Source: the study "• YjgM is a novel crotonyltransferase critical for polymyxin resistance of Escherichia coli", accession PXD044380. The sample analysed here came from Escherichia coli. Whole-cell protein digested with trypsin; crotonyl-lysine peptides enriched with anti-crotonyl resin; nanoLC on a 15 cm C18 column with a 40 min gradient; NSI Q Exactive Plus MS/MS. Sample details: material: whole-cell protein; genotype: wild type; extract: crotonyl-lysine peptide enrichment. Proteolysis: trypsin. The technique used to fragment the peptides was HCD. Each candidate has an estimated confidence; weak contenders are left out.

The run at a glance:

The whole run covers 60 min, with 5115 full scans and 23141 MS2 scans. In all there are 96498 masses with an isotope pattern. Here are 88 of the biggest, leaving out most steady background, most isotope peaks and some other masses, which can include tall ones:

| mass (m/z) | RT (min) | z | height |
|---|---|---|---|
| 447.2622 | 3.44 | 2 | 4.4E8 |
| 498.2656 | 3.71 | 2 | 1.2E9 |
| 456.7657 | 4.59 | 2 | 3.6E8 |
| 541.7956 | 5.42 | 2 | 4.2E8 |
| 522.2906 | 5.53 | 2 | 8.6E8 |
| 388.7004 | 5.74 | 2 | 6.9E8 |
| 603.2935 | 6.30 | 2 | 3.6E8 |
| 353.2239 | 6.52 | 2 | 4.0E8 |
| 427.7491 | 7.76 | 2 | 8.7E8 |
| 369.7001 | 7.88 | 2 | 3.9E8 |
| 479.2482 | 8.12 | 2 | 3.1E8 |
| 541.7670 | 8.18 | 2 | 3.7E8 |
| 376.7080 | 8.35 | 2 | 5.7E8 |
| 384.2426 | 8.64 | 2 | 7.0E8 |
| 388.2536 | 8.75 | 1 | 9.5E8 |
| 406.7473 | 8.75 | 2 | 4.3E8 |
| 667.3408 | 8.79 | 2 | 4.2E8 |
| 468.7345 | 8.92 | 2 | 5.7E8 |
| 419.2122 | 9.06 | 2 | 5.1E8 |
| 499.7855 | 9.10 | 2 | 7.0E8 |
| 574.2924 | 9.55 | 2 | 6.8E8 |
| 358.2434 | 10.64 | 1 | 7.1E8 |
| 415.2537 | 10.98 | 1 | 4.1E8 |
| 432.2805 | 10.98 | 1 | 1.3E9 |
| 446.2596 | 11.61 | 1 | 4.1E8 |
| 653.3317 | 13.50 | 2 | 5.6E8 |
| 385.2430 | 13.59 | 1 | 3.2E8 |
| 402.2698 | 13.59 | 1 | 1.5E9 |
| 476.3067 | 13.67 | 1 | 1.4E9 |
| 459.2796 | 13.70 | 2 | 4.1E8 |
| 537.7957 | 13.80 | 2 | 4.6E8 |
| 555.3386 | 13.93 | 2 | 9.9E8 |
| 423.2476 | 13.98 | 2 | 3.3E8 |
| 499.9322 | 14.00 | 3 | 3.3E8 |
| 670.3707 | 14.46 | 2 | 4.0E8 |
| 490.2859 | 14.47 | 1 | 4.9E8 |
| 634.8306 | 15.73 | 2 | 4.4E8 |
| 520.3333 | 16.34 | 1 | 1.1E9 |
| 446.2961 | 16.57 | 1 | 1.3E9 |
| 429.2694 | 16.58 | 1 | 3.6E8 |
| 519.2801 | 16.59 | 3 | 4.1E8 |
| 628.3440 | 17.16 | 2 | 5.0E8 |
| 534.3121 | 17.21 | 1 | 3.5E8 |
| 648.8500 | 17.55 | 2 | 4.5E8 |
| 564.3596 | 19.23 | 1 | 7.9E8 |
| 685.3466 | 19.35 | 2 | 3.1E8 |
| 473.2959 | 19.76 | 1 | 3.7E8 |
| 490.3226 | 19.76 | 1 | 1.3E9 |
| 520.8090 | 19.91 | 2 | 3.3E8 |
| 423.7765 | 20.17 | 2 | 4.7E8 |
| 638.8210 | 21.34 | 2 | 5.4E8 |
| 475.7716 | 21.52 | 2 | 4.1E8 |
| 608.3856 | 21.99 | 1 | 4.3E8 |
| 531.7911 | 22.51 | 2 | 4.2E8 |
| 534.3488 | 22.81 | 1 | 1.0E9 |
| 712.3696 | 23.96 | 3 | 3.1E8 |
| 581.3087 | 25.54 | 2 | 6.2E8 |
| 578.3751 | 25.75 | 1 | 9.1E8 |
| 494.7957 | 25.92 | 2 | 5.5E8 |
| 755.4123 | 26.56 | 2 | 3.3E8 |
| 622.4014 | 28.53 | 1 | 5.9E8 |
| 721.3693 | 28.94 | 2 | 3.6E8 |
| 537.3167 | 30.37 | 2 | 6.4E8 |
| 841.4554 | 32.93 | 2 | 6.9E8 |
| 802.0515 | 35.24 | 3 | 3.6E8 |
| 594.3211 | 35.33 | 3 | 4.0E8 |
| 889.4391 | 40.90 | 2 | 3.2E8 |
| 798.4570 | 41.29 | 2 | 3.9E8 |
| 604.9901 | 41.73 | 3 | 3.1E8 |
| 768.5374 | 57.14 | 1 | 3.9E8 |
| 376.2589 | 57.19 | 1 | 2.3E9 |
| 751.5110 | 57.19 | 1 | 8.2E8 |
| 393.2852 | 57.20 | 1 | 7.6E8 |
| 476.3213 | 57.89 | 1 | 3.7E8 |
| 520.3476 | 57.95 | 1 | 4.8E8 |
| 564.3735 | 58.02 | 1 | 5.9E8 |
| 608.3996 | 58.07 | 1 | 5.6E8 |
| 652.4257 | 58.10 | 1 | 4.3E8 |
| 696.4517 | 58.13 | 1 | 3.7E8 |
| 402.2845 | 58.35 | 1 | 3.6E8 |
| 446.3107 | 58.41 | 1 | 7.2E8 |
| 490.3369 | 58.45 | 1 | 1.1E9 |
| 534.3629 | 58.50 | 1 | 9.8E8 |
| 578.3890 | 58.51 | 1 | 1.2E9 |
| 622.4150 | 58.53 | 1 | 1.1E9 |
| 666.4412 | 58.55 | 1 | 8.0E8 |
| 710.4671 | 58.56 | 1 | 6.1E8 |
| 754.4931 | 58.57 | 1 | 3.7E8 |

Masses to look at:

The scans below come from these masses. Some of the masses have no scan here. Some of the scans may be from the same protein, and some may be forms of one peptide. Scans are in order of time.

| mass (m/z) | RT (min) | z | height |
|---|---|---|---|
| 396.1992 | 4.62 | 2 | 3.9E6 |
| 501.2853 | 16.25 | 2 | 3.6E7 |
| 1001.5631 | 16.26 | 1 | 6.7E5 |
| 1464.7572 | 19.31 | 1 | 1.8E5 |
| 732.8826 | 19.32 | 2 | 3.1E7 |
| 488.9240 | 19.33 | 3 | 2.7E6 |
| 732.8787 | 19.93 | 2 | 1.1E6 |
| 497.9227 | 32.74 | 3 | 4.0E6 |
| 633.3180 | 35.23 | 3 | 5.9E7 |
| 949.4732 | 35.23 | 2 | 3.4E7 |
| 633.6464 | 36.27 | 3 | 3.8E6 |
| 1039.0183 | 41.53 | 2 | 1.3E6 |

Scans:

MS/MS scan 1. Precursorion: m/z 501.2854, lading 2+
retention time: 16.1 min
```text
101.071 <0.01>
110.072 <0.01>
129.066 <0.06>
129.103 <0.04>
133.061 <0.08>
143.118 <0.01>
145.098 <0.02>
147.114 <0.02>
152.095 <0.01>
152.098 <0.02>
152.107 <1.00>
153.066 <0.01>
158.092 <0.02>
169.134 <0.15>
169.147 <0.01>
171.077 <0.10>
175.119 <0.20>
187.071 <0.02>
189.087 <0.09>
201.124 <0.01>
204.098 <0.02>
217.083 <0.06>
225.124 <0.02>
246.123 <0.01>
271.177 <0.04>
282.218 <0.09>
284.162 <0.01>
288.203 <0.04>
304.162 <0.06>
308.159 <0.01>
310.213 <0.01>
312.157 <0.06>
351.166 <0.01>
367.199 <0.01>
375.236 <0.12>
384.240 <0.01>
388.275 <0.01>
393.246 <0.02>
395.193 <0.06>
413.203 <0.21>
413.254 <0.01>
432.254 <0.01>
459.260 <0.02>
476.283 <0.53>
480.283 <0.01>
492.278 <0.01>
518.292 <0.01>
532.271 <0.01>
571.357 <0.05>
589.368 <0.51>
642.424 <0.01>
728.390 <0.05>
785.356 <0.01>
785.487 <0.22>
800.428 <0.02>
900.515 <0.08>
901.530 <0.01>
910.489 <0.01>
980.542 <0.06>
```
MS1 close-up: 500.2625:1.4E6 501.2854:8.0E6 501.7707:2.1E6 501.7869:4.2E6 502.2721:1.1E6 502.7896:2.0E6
Fragment annotation: 158.092 is y1-NH3, 175.119 is y1, 189.087 is a2, 201.124 is internal SL, 217.083 is b2, 271.177 is y2-NH3, 282.218 is internal K[+68.0262]L-CO, 284.162 is internal DK[+68.0262]-CO, 288.203 is y2, 310.213 is internal K[+68.0262]L, 312.157 is internal DK[+68.0262], 375.236 is y3, 384.240 is y6-H2O^2, 393.246 is y6^2, 395.193 is b3-H2O, 413.203 is b3, 459.260 is y4-NH3, 476.283 is y4, 492.278 is parent-H2O^2, 571.357 is y5-H2O, 589.368 is y5, 785.487 is y6, 900.515 is y7
Putative peptide: TDK[+68.0262]LTSLR (99%)
Source protein: Transaldolase B (talB, P0A871)

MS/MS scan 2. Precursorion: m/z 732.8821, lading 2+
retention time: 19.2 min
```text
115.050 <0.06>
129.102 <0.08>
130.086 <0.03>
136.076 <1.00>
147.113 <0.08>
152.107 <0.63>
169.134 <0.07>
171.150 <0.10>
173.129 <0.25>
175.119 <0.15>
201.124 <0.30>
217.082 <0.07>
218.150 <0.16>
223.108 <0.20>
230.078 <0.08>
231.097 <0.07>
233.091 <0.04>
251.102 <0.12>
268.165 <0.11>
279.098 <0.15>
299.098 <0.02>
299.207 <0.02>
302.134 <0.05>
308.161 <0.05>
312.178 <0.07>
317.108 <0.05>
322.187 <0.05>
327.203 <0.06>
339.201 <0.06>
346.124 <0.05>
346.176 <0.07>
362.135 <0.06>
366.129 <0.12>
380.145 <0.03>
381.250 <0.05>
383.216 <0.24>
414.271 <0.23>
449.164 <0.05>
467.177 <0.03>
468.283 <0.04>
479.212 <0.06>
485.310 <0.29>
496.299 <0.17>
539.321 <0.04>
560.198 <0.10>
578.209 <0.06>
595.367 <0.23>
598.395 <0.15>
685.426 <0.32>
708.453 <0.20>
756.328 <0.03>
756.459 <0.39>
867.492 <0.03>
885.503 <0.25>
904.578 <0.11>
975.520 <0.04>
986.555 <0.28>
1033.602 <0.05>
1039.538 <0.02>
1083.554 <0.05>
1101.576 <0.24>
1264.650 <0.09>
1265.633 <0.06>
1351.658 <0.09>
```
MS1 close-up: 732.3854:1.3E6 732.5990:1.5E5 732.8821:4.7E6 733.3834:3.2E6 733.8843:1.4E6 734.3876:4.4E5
Fragment annotation: 129.102 is y1-H2O, 130.086 is y1-NH3, 136.076 is imm(Y), 147.113 is y1, 173.129 is a2, 201.124 is b2, 217.082 is internal DT, 218.150 is y2, 223.108 is internal SY-CO, 231.097 is internal TE, 233.091 is internal SY-H2O, 251.102 is internal SY, 268.165 is internal AK[+68.0262], 279.098 is internal YD, 302.134 is internal TEA, 339.201 is internal AK[+68.0262]A, 346.124 is internal DTE, 346.176 is b3-H2O, 362.135 is internal YDT-H2O, 366.129 is internal SYD, 380.145 is internal YDT, 381.250 is internal IAK[+68.0262], 414.271 is y3, 467.177 is internal SYDT, 468.283 is y4-NH3, 479.212 is b4, 485.310 is y4, 598.395 is y5, 685.426 is y6, 756.459 is y7, 867.492 is y8-H2O, 885.503 is y8, 986.555 is y9, 1083.554 is y10-H2O, 1101.576 is y10, 1264.650 is y11, 1351.658 is y12
Putative peptide: LSYDTEASIAK[+68.0262]AK (99%)
Source protein: Transaldolase B (talB, P0A871)

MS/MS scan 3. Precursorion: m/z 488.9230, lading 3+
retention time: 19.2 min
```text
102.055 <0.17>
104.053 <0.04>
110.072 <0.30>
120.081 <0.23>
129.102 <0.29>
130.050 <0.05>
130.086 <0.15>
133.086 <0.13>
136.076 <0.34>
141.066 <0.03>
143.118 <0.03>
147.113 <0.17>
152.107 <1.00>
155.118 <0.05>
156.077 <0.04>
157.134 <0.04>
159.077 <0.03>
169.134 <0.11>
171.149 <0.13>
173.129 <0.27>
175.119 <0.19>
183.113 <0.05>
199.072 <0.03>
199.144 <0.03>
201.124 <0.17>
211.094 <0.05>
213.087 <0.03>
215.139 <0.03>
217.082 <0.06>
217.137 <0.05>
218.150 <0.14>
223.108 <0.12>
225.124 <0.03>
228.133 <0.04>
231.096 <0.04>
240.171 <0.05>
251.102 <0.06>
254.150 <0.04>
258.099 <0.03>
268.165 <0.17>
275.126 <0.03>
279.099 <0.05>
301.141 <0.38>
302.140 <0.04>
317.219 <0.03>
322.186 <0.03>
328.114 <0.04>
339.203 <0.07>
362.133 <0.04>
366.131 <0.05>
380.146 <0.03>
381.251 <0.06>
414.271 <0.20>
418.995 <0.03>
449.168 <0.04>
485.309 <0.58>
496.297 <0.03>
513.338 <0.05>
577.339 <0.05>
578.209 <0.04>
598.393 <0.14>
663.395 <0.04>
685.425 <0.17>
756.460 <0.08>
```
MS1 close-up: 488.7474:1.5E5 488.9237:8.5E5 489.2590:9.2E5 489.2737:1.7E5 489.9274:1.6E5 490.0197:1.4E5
Same neutral mass as scan 2, at another charge and at about the same time. Recurring here: that scan's b2, y1, y2, y3, y4, y5, y6 and y7.
Fragment annotation: 102.055 is imm(E), 129.102 is y1-H2O, 130.086 is y1-NH3, 136.076 is imm(Y), 147.113 is y1, 173.129 is a2, 183.113 is b2-H2O, 201.124 is b2, 218.150 is y2, 339.203 is internal AK[+68.0262]A, 362.133 is internal YDT-H2O, 366.131 is internal SYD, 380.146 is internal YDT, 381.251 is internal IAK[+68.0262], 414.271 is y3, 485.309 is y4, 598.393 is y5, 685.425 is y6, 756.460 is y7
Putative peptide: LSYDTEASIAK[+68.0262]AK (99%)
Source protein: Transaldolase B (talB, P0A871)

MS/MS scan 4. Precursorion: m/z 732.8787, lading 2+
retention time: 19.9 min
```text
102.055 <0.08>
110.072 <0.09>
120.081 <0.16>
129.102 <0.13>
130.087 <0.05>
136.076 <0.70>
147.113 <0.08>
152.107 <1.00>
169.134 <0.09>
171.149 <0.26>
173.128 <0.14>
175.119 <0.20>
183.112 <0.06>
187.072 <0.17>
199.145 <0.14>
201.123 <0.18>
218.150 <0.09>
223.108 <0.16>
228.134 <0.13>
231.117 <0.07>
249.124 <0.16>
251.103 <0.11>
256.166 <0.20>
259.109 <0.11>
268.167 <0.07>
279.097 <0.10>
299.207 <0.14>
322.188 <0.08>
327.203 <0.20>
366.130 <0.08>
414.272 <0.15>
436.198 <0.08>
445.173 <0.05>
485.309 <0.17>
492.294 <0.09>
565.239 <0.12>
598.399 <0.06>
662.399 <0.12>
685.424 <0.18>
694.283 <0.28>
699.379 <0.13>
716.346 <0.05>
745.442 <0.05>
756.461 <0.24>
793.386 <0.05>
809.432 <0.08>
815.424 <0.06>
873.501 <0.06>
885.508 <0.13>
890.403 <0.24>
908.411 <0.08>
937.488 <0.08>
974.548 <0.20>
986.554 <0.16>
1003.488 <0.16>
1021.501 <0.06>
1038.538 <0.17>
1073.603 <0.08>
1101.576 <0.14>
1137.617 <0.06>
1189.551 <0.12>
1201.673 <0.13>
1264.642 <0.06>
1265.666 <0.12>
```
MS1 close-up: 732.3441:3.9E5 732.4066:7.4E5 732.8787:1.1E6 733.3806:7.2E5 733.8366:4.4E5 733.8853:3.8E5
The same neutral mass as scan 3, in a different charge state. The peaks in common include that scan's b2, y1, y2, y3, y4, y5, y6 and y7.
Fragment annotation: 102.055 is imm(E), 129.102 is y1-H2O, 130.087 is y1-NH3, 136.076 is imm(Y), 147.113 is y1, 173.128 is a2, 183.112 is b2-H2O, 201.123 is b2, 218.150 is y2, 366.130 is internal SYD, 414.272 is y3, 485.309 is y4, 598.399 is y5, 685.424 is y6, 756.461 is y7, 885.508 is y8, 986.554 is y9, 1101.576 is y10, 1264.642 is y11
Putative peptide: LSYDTEASIAK[+68.0262]AK (90%)
Source protein: Transaldolase B (talB, P0A871)

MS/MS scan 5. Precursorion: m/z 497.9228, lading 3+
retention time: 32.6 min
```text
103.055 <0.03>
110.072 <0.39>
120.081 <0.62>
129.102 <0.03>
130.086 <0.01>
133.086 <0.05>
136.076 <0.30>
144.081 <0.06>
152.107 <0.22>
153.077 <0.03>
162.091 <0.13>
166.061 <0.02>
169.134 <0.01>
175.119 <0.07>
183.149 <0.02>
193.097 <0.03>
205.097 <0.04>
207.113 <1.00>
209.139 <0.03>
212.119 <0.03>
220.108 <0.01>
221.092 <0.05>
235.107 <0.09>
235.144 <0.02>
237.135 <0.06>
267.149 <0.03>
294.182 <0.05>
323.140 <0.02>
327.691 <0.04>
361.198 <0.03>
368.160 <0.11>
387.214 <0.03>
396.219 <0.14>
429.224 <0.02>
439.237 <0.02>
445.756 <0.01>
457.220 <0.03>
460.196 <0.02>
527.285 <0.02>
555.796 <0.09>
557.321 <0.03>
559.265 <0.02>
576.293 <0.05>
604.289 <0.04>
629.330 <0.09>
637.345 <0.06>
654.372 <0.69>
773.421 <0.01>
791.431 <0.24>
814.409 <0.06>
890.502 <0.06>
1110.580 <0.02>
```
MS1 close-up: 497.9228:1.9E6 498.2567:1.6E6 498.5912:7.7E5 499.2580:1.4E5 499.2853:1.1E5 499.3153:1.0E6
Fragment annotation: 110.072 is imm(H), 120.081 is imm(F), 136.076 is imm(Y), 175.119 is y1, 193.097 is internal GY-CO, 205.097 is internal FG, 207.113 is a2, 209.139 is internal VH-CO, 221.092 is internal GY, 235.107 is b2, 237.135 is internal VH, 294.182 is internal PK[+68.0262], 327.691 is y4^2, 361.198 is y2, 368.160 is internal FGY, 396.219 is y5^2, 445.756 is y6^2, 457.220 is internal GYVH, 527.285 is y7^2, 555.796 is y8^2, 557.321 is y3, 629.330 is y9^2, 637.345 is y4-NH3, 654.372 is y4, 791.431 is y5, 890.502 is y6, 1110.580 is y8
Putative peptide: SFFGYVHPK[+68.0262]WR (99%)
Source protein: Low-affinity putrescine importer PlaP (plaP, P0AA48)

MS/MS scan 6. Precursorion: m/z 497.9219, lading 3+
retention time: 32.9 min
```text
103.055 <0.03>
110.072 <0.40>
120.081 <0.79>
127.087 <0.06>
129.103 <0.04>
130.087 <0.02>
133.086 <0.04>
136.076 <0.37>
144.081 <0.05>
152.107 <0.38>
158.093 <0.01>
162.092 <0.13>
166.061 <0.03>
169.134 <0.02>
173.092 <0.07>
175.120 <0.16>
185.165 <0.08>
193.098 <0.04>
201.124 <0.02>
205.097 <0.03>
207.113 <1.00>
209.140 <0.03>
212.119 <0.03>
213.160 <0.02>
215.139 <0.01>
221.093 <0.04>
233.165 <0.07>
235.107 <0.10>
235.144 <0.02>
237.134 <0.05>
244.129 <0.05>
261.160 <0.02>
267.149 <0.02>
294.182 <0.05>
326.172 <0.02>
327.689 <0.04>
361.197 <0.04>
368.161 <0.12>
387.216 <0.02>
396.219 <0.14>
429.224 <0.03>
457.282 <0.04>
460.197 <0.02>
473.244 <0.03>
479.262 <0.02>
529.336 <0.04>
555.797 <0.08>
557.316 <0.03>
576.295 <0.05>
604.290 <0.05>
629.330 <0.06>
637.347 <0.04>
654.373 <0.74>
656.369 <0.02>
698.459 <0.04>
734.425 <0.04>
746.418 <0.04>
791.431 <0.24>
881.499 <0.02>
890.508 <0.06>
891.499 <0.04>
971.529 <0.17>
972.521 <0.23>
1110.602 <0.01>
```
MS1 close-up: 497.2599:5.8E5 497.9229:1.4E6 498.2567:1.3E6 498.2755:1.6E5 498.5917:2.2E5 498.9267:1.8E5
The same precursor as scan 5 and at about the same time. The peaks in common include scan 5's y4, y4^2, y5, y5^2, y6, y8, y8^2 and y9^2.
Fragment annotation: 110.072 is imm(H), 120.081 is imm(F), 136.076 is imm(Y), 158.093 is y1-NH3, 175.120 is y1, 193.098 is internal GY-CO, 205.097 is internal FG, 207.113 is a2, 209.140 is internal VH-CO, 221.093 is internal GY, 235.107 is b2, 237.134 is internal VH, 294.182 is internal PK[+68.0262], 327.689 is y4^2, 361.197 is y2, 368.161 is internal FGY, 396.219 is y5^2, 555.797 is y8^2, 557.316 is y3, 629.330 is y9^2, 637.347 is y4-NH3, 654.373 is y4, 791.431 is y5, 890.508 is y6, 1110.602 is y8
Putative peptide: SFFGYVHPK[+68.0262]WR (99%)
Source protein: Low-affinity putrescine importer PlaP (plaP, P0AA48)

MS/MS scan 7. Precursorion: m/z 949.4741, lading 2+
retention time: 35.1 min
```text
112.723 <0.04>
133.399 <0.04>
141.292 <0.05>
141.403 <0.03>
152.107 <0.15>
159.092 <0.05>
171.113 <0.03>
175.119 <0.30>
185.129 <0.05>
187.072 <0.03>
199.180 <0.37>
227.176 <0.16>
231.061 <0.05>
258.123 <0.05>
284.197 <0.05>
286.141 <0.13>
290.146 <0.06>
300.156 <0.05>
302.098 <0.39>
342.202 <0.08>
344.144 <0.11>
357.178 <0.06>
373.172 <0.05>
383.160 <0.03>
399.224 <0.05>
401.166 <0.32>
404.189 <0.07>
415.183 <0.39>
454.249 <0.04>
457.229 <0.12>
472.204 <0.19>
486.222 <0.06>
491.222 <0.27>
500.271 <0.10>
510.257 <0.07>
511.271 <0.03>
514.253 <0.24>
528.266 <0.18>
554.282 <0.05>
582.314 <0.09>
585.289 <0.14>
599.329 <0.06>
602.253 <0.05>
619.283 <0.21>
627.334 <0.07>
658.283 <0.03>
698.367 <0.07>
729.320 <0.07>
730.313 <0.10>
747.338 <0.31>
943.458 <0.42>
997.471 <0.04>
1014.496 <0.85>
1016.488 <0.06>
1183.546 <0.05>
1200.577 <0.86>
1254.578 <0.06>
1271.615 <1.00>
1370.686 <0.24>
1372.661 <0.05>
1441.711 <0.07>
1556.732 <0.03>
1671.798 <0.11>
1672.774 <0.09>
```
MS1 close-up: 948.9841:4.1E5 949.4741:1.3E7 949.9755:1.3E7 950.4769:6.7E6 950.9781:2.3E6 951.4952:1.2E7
Fragment annotation: 159.092 is imm(W), 171.113 is internal AV, 175.119 is y1, 187.072 is internal DA, 199.180 is a2, 227.176 is b2, 231.061 is internal DD, 258.123 is internal AW, 286.141 is internal DAV, 290.146 is y2, 302.098 is internal DDA, 342.202 is b3, 344.144 is internal IDD, 357.178 is internal DAVA, 401.166 is internal DDAV, 404.189 is y3, 415.183 is internal IDDA, 454.249 is internal WAK[+68.0262], 457.229 is b4, 491.222 is y4, 500.271 is a5, 510.257 is b5-H2O, 528.266 is b5, 602.253 is y5-NH3, 619.283 is y5, 627.334 is b6, 698.367 is b7, 730.313 is y6-NH3, 747.338 is y6, 943.458 is y7, 997.471 is y8-NH3, 1014.496 is y8, 1183.546 is y9-NH3, 1200.577 is y9, 1254.578 is y10-NH3, 1271.615 is y10, 1370.686 is y11, 1441.711 is y12, 1556.732 is y13
Putative peptide: LIDDAVAWAK[+68.0262]QQSNDR (99%)
Source protein: Transaldolase B (talB, P0A871)

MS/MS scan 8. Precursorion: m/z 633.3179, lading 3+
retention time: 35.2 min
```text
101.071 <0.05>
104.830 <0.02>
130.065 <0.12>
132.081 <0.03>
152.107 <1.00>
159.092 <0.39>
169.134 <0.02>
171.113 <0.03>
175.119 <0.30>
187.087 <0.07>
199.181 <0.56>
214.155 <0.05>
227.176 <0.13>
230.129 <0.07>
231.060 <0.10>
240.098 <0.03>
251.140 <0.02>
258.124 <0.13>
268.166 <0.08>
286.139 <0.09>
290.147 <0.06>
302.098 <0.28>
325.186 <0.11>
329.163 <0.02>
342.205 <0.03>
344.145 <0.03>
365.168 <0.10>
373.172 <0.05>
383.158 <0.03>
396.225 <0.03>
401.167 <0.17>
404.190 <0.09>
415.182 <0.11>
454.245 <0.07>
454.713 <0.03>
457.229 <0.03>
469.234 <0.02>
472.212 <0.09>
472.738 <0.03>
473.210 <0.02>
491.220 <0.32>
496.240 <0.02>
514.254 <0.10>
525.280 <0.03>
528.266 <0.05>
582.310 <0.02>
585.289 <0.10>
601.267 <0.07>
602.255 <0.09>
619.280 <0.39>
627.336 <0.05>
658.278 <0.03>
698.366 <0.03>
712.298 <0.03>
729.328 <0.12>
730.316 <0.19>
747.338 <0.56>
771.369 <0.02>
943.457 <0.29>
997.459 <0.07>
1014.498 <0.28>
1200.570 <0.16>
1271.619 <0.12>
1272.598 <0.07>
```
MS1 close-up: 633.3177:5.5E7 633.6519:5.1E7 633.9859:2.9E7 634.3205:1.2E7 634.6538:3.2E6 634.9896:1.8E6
Same neutral mass as scan 7, at another charge and at about the same time. Shared peaks include that scan's y3, y4, y5, y6, y7, y8, y9 and y10.
Fragment annotation: 101.071 is imm(Q), 159.092 is imm(W), 171.113 is internal AV, 175.119 is y1, 199.181 is a2, 227.176 is b2, 230.129 is internal AW-CO, 231.060 is internal DD, 258.124 is internal AW, 268.166 is internal AK[+68.0262], 286.139 is internal DAV, 290.147 is y2, 302.098 is internal DDA, 325.186 is internal K[+68.0262]Q, 329.163 is internal AWA, 342.205 is b3, 344.145 is internal IDD, 365.168 is y6-H2O^2, 396.225 is internal AK[+68.0262]Q, 401.167 is internal DDAV, 404.190 is y3, 415.182 is internal IDDA, 454.245 is internal WAK[+68.0262], 457.229 is b4, 473.210 is y4-H2O, 491.220 is y4, 525.280 is internal AWAK[+68.0262], 528.266 is b5, 601.267 is y5-H2O, 602.255 is y5-NH3, 619.280 is y5, 627.336 is b6, 698.366 is b7, 729.328 is y6-H2O, 730.316 is y6-NH3, 747.338 is y6, 943.457 is y7, 1014.498 is y8, 1200.570 is y9, 1271.619 is y10
Putative peptide: LIDDAVAWAK[+68.0262]QQSNDR (99%)
Source protein: Transaldolase B (talB, P0A871)

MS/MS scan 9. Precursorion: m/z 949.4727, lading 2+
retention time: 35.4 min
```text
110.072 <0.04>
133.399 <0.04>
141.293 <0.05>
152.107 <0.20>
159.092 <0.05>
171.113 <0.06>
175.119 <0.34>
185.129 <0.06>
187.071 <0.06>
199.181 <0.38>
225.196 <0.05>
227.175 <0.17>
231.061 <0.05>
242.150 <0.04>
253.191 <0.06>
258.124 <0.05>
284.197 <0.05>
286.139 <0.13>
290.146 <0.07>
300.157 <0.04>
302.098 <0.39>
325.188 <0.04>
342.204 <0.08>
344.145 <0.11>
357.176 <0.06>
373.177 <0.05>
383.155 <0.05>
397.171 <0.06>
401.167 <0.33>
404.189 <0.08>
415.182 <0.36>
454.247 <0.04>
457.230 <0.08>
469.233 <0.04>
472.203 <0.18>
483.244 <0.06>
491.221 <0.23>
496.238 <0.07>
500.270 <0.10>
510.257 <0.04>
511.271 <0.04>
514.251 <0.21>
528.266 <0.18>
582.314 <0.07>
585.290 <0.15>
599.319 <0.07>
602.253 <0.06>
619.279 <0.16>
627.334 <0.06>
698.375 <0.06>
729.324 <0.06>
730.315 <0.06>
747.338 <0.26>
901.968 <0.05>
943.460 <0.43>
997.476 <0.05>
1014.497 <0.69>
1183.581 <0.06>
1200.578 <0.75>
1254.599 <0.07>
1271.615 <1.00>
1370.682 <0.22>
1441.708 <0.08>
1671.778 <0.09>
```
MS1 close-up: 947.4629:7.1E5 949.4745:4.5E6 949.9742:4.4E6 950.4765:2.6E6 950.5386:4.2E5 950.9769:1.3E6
The same neutral mass as scan 8, at another charge and at about the same time. Recurring here: scan 8's y3, y4, y5, y6, y7, y8, y9 and y10.
Fragment annotation: 159.092 is imm(W), 171.113 is internal AV, 175.119 is y1, 187.071 is internal DA, 199.181 is a2, 227.175 is b2, 231.061 is internal DD, 242.150 is internal AVA, 258.124 is internal AW, 286.139 is internal DAV, 290.146 is y2, 302.098 is internal DDA, 325.188 is internal K[+68.0262]Q, 342.204 is b3, 344.145 is internal IDD, 357.176 is internal DAVA, 401.167 is internal DDAV, 404.189 is y3, 415.182 is internal IDDA, 454.247 is internal WAK[+68.0262], 457.230 is b4, 491.221 is y4, 500.270 is a5, 510.257 is b5-H2O, 528.266 is b5, 602.253 is y5-NH3, 619.279 is y5, 627.334 is b6, 698.375 is b7, 729.324 is y6-H2O, 730.315 is y6-NH3, 747.338 is y6, 943.460 is y7, 997.476 is y8-NH3, 1014.497 is y8, 1200.578 is y9, 1271.615 is y10, 1370.682 is y11, 1441.708 is y12, 1671.778 is y14
Putative peptide: LIDDAVAWAK[+68.0262]QQSNDR (99%)
Source protein: Transaldolase B (talB, P0A871)

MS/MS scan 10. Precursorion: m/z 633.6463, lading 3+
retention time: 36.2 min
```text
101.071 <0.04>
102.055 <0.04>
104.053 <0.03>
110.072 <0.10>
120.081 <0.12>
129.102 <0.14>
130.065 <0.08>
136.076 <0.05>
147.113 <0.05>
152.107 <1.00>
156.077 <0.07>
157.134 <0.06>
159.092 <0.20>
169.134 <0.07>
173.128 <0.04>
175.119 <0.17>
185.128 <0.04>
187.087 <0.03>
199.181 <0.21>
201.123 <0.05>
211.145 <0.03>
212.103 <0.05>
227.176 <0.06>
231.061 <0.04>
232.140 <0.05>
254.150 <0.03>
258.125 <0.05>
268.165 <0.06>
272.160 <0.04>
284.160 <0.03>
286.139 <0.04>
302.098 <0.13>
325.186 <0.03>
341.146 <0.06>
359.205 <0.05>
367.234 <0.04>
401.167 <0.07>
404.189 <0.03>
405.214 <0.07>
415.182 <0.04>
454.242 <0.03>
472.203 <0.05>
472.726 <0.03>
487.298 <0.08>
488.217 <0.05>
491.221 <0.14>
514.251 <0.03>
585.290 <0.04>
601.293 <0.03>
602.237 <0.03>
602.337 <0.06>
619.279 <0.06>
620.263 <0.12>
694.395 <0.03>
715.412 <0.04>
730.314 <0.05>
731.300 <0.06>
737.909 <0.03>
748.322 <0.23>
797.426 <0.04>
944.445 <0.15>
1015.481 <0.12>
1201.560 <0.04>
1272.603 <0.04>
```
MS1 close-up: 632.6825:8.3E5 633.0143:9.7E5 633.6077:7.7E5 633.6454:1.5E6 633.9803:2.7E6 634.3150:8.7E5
Fragment annotation: 101.071 is imm(Q), 159.092 is imm(W), 175.119 is y1, 199.181 is a2, 227.176 is b2, 286.139 is internal DAV, 302.098 is internal DDA, 401.167 is internal DDAV, 404.189 is y3, 415.182 is internal IDDA, 454.242 is internal WAK[+68.0262], 472.726 is y7^2, 491.221 is y4, 620.263 is y5, 730.314 is y6-H2O, 731.300 is y6-NH3, 748.322 is y6, 944.445 is y7, 1015.481 is y8, 1201.560 is y9, 1272.603 is y10
Putative peptide: LIDDAVAWAK[+68.0262]QQ[+0.9840]SNDR (30%); alternatively LIDDAVAWAK[+68.0262]Q[+0.9840]QSNDR (10%); alternatively none of these (60%)
Source protein: Transaldolase B (talB, P0A871), if the peptide is right

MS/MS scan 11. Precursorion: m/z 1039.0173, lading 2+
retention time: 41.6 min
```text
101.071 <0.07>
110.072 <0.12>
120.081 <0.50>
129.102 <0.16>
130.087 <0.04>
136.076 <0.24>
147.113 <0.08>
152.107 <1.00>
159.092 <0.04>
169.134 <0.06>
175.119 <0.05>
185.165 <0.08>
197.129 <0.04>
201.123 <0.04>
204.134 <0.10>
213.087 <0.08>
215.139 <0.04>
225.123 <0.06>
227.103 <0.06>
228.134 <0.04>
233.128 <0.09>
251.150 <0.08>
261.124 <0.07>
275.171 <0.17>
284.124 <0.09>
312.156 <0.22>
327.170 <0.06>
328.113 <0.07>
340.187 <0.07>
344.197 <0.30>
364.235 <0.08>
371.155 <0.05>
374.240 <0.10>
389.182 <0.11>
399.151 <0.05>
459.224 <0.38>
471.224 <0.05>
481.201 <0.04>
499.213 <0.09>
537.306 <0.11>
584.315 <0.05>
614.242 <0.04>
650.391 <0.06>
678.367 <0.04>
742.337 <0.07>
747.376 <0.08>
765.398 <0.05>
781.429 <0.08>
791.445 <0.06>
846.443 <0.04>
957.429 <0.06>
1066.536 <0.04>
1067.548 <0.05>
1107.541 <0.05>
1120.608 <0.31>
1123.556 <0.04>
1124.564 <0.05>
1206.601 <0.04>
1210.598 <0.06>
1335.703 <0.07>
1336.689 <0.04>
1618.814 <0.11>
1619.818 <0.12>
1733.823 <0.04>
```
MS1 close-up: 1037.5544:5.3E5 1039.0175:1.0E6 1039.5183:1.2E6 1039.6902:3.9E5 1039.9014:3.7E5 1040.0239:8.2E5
Fragment annotation: 101.071 is imm(Q), 120.081 is imm(F), 129.102 is y1-H2O, 130.087 is y1-NH3, 136.076 is imm(Y), 147.113 is y1, 204.134 is y2, 213.087 is internal DP, 227.103 is internal PE, 228.134 is internal VAG, 275.171 is y3, 284.124 is internal PDA, 312.156 is internal K[+68.0262]D, 327.170 is b2-NH3, 328.113 is internal DPD, 340.187 is internal PEI, 344.197 is b2, 371.155 is internal PDAS, 374.240 is y4, 399.151 is internal DPDA, 459.224 is b3, 471.224 is internal PEIM, 499.213 is internal PDASQ, 537.306 is y5, 584.315 is internal PEIML, 650.391 is y6, 742.337 is b6, 747.376 is internal PEIMLY, 781.429 is y7, 957.429 is b8, 1120.608 is y10, 1335.703 is y12, 1618.814 is y15, 1619.818 is y15+i
Putative peptide: FK[+68.0262]DPDASQPEIMLYVAGK (99%)
Source protein: Low-affinity putrescine importer PlaP (plaP, P0AA48)

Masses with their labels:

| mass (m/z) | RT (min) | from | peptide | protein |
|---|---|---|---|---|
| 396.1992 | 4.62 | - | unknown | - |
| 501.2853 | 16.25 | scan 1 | TDK[+68.0262]LTSLR | talB |
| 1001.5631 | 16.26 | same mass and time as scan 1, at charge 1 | TDK[+68.0262]LTSLR | talB |
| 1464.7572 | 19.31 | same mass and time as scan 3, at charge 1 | LSYDTEASIAK[+68.0262]AK | talB |
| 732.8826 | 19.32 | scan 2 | LSYDTEASIAK[+68.0262]AK | talB |
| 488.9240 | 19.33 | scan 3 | LSYDTEASIAK[+68.0262]AK | talB |
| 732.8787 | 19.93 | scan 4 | LSYDTEASIAK[+68.0262]AK | talB |
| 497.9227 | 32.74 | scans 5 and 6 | SFFGYVHPK[+68.0262]WR | plaP |
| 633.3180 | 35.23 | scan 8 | LIDDAVAWAK[+68.0262]QQSNDR | talB |
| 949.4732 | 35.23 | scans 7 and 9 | LIDDAVAWAK[+68.0262]QQSNDR | talB |
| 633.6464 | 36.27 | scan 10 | LIDDAVAWAK[+68.0262]QQ[+0.9840]SNDR (only a guess) | talB, if the peptide is right |
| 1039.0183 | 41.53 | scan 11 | FK[+68.0262]DPDASQPEIMLYVAGK | plaP |

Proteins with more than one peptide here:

- Scans 1, 2, 3, 4, 7, 8 and 9: 3 peptides of Transaldolase B (talB, P0A871). These scans cover residues 2-9, 51-66 and 101-113 of its 317 residues. Scan 10 may belong here too.
- Scans 5, 6 and 11: 2 peptides of Low-affinity putrescine importer PlaP (plaP, P0AA48). These scans cover residues 266-283 and 324-334 of its 452 residues.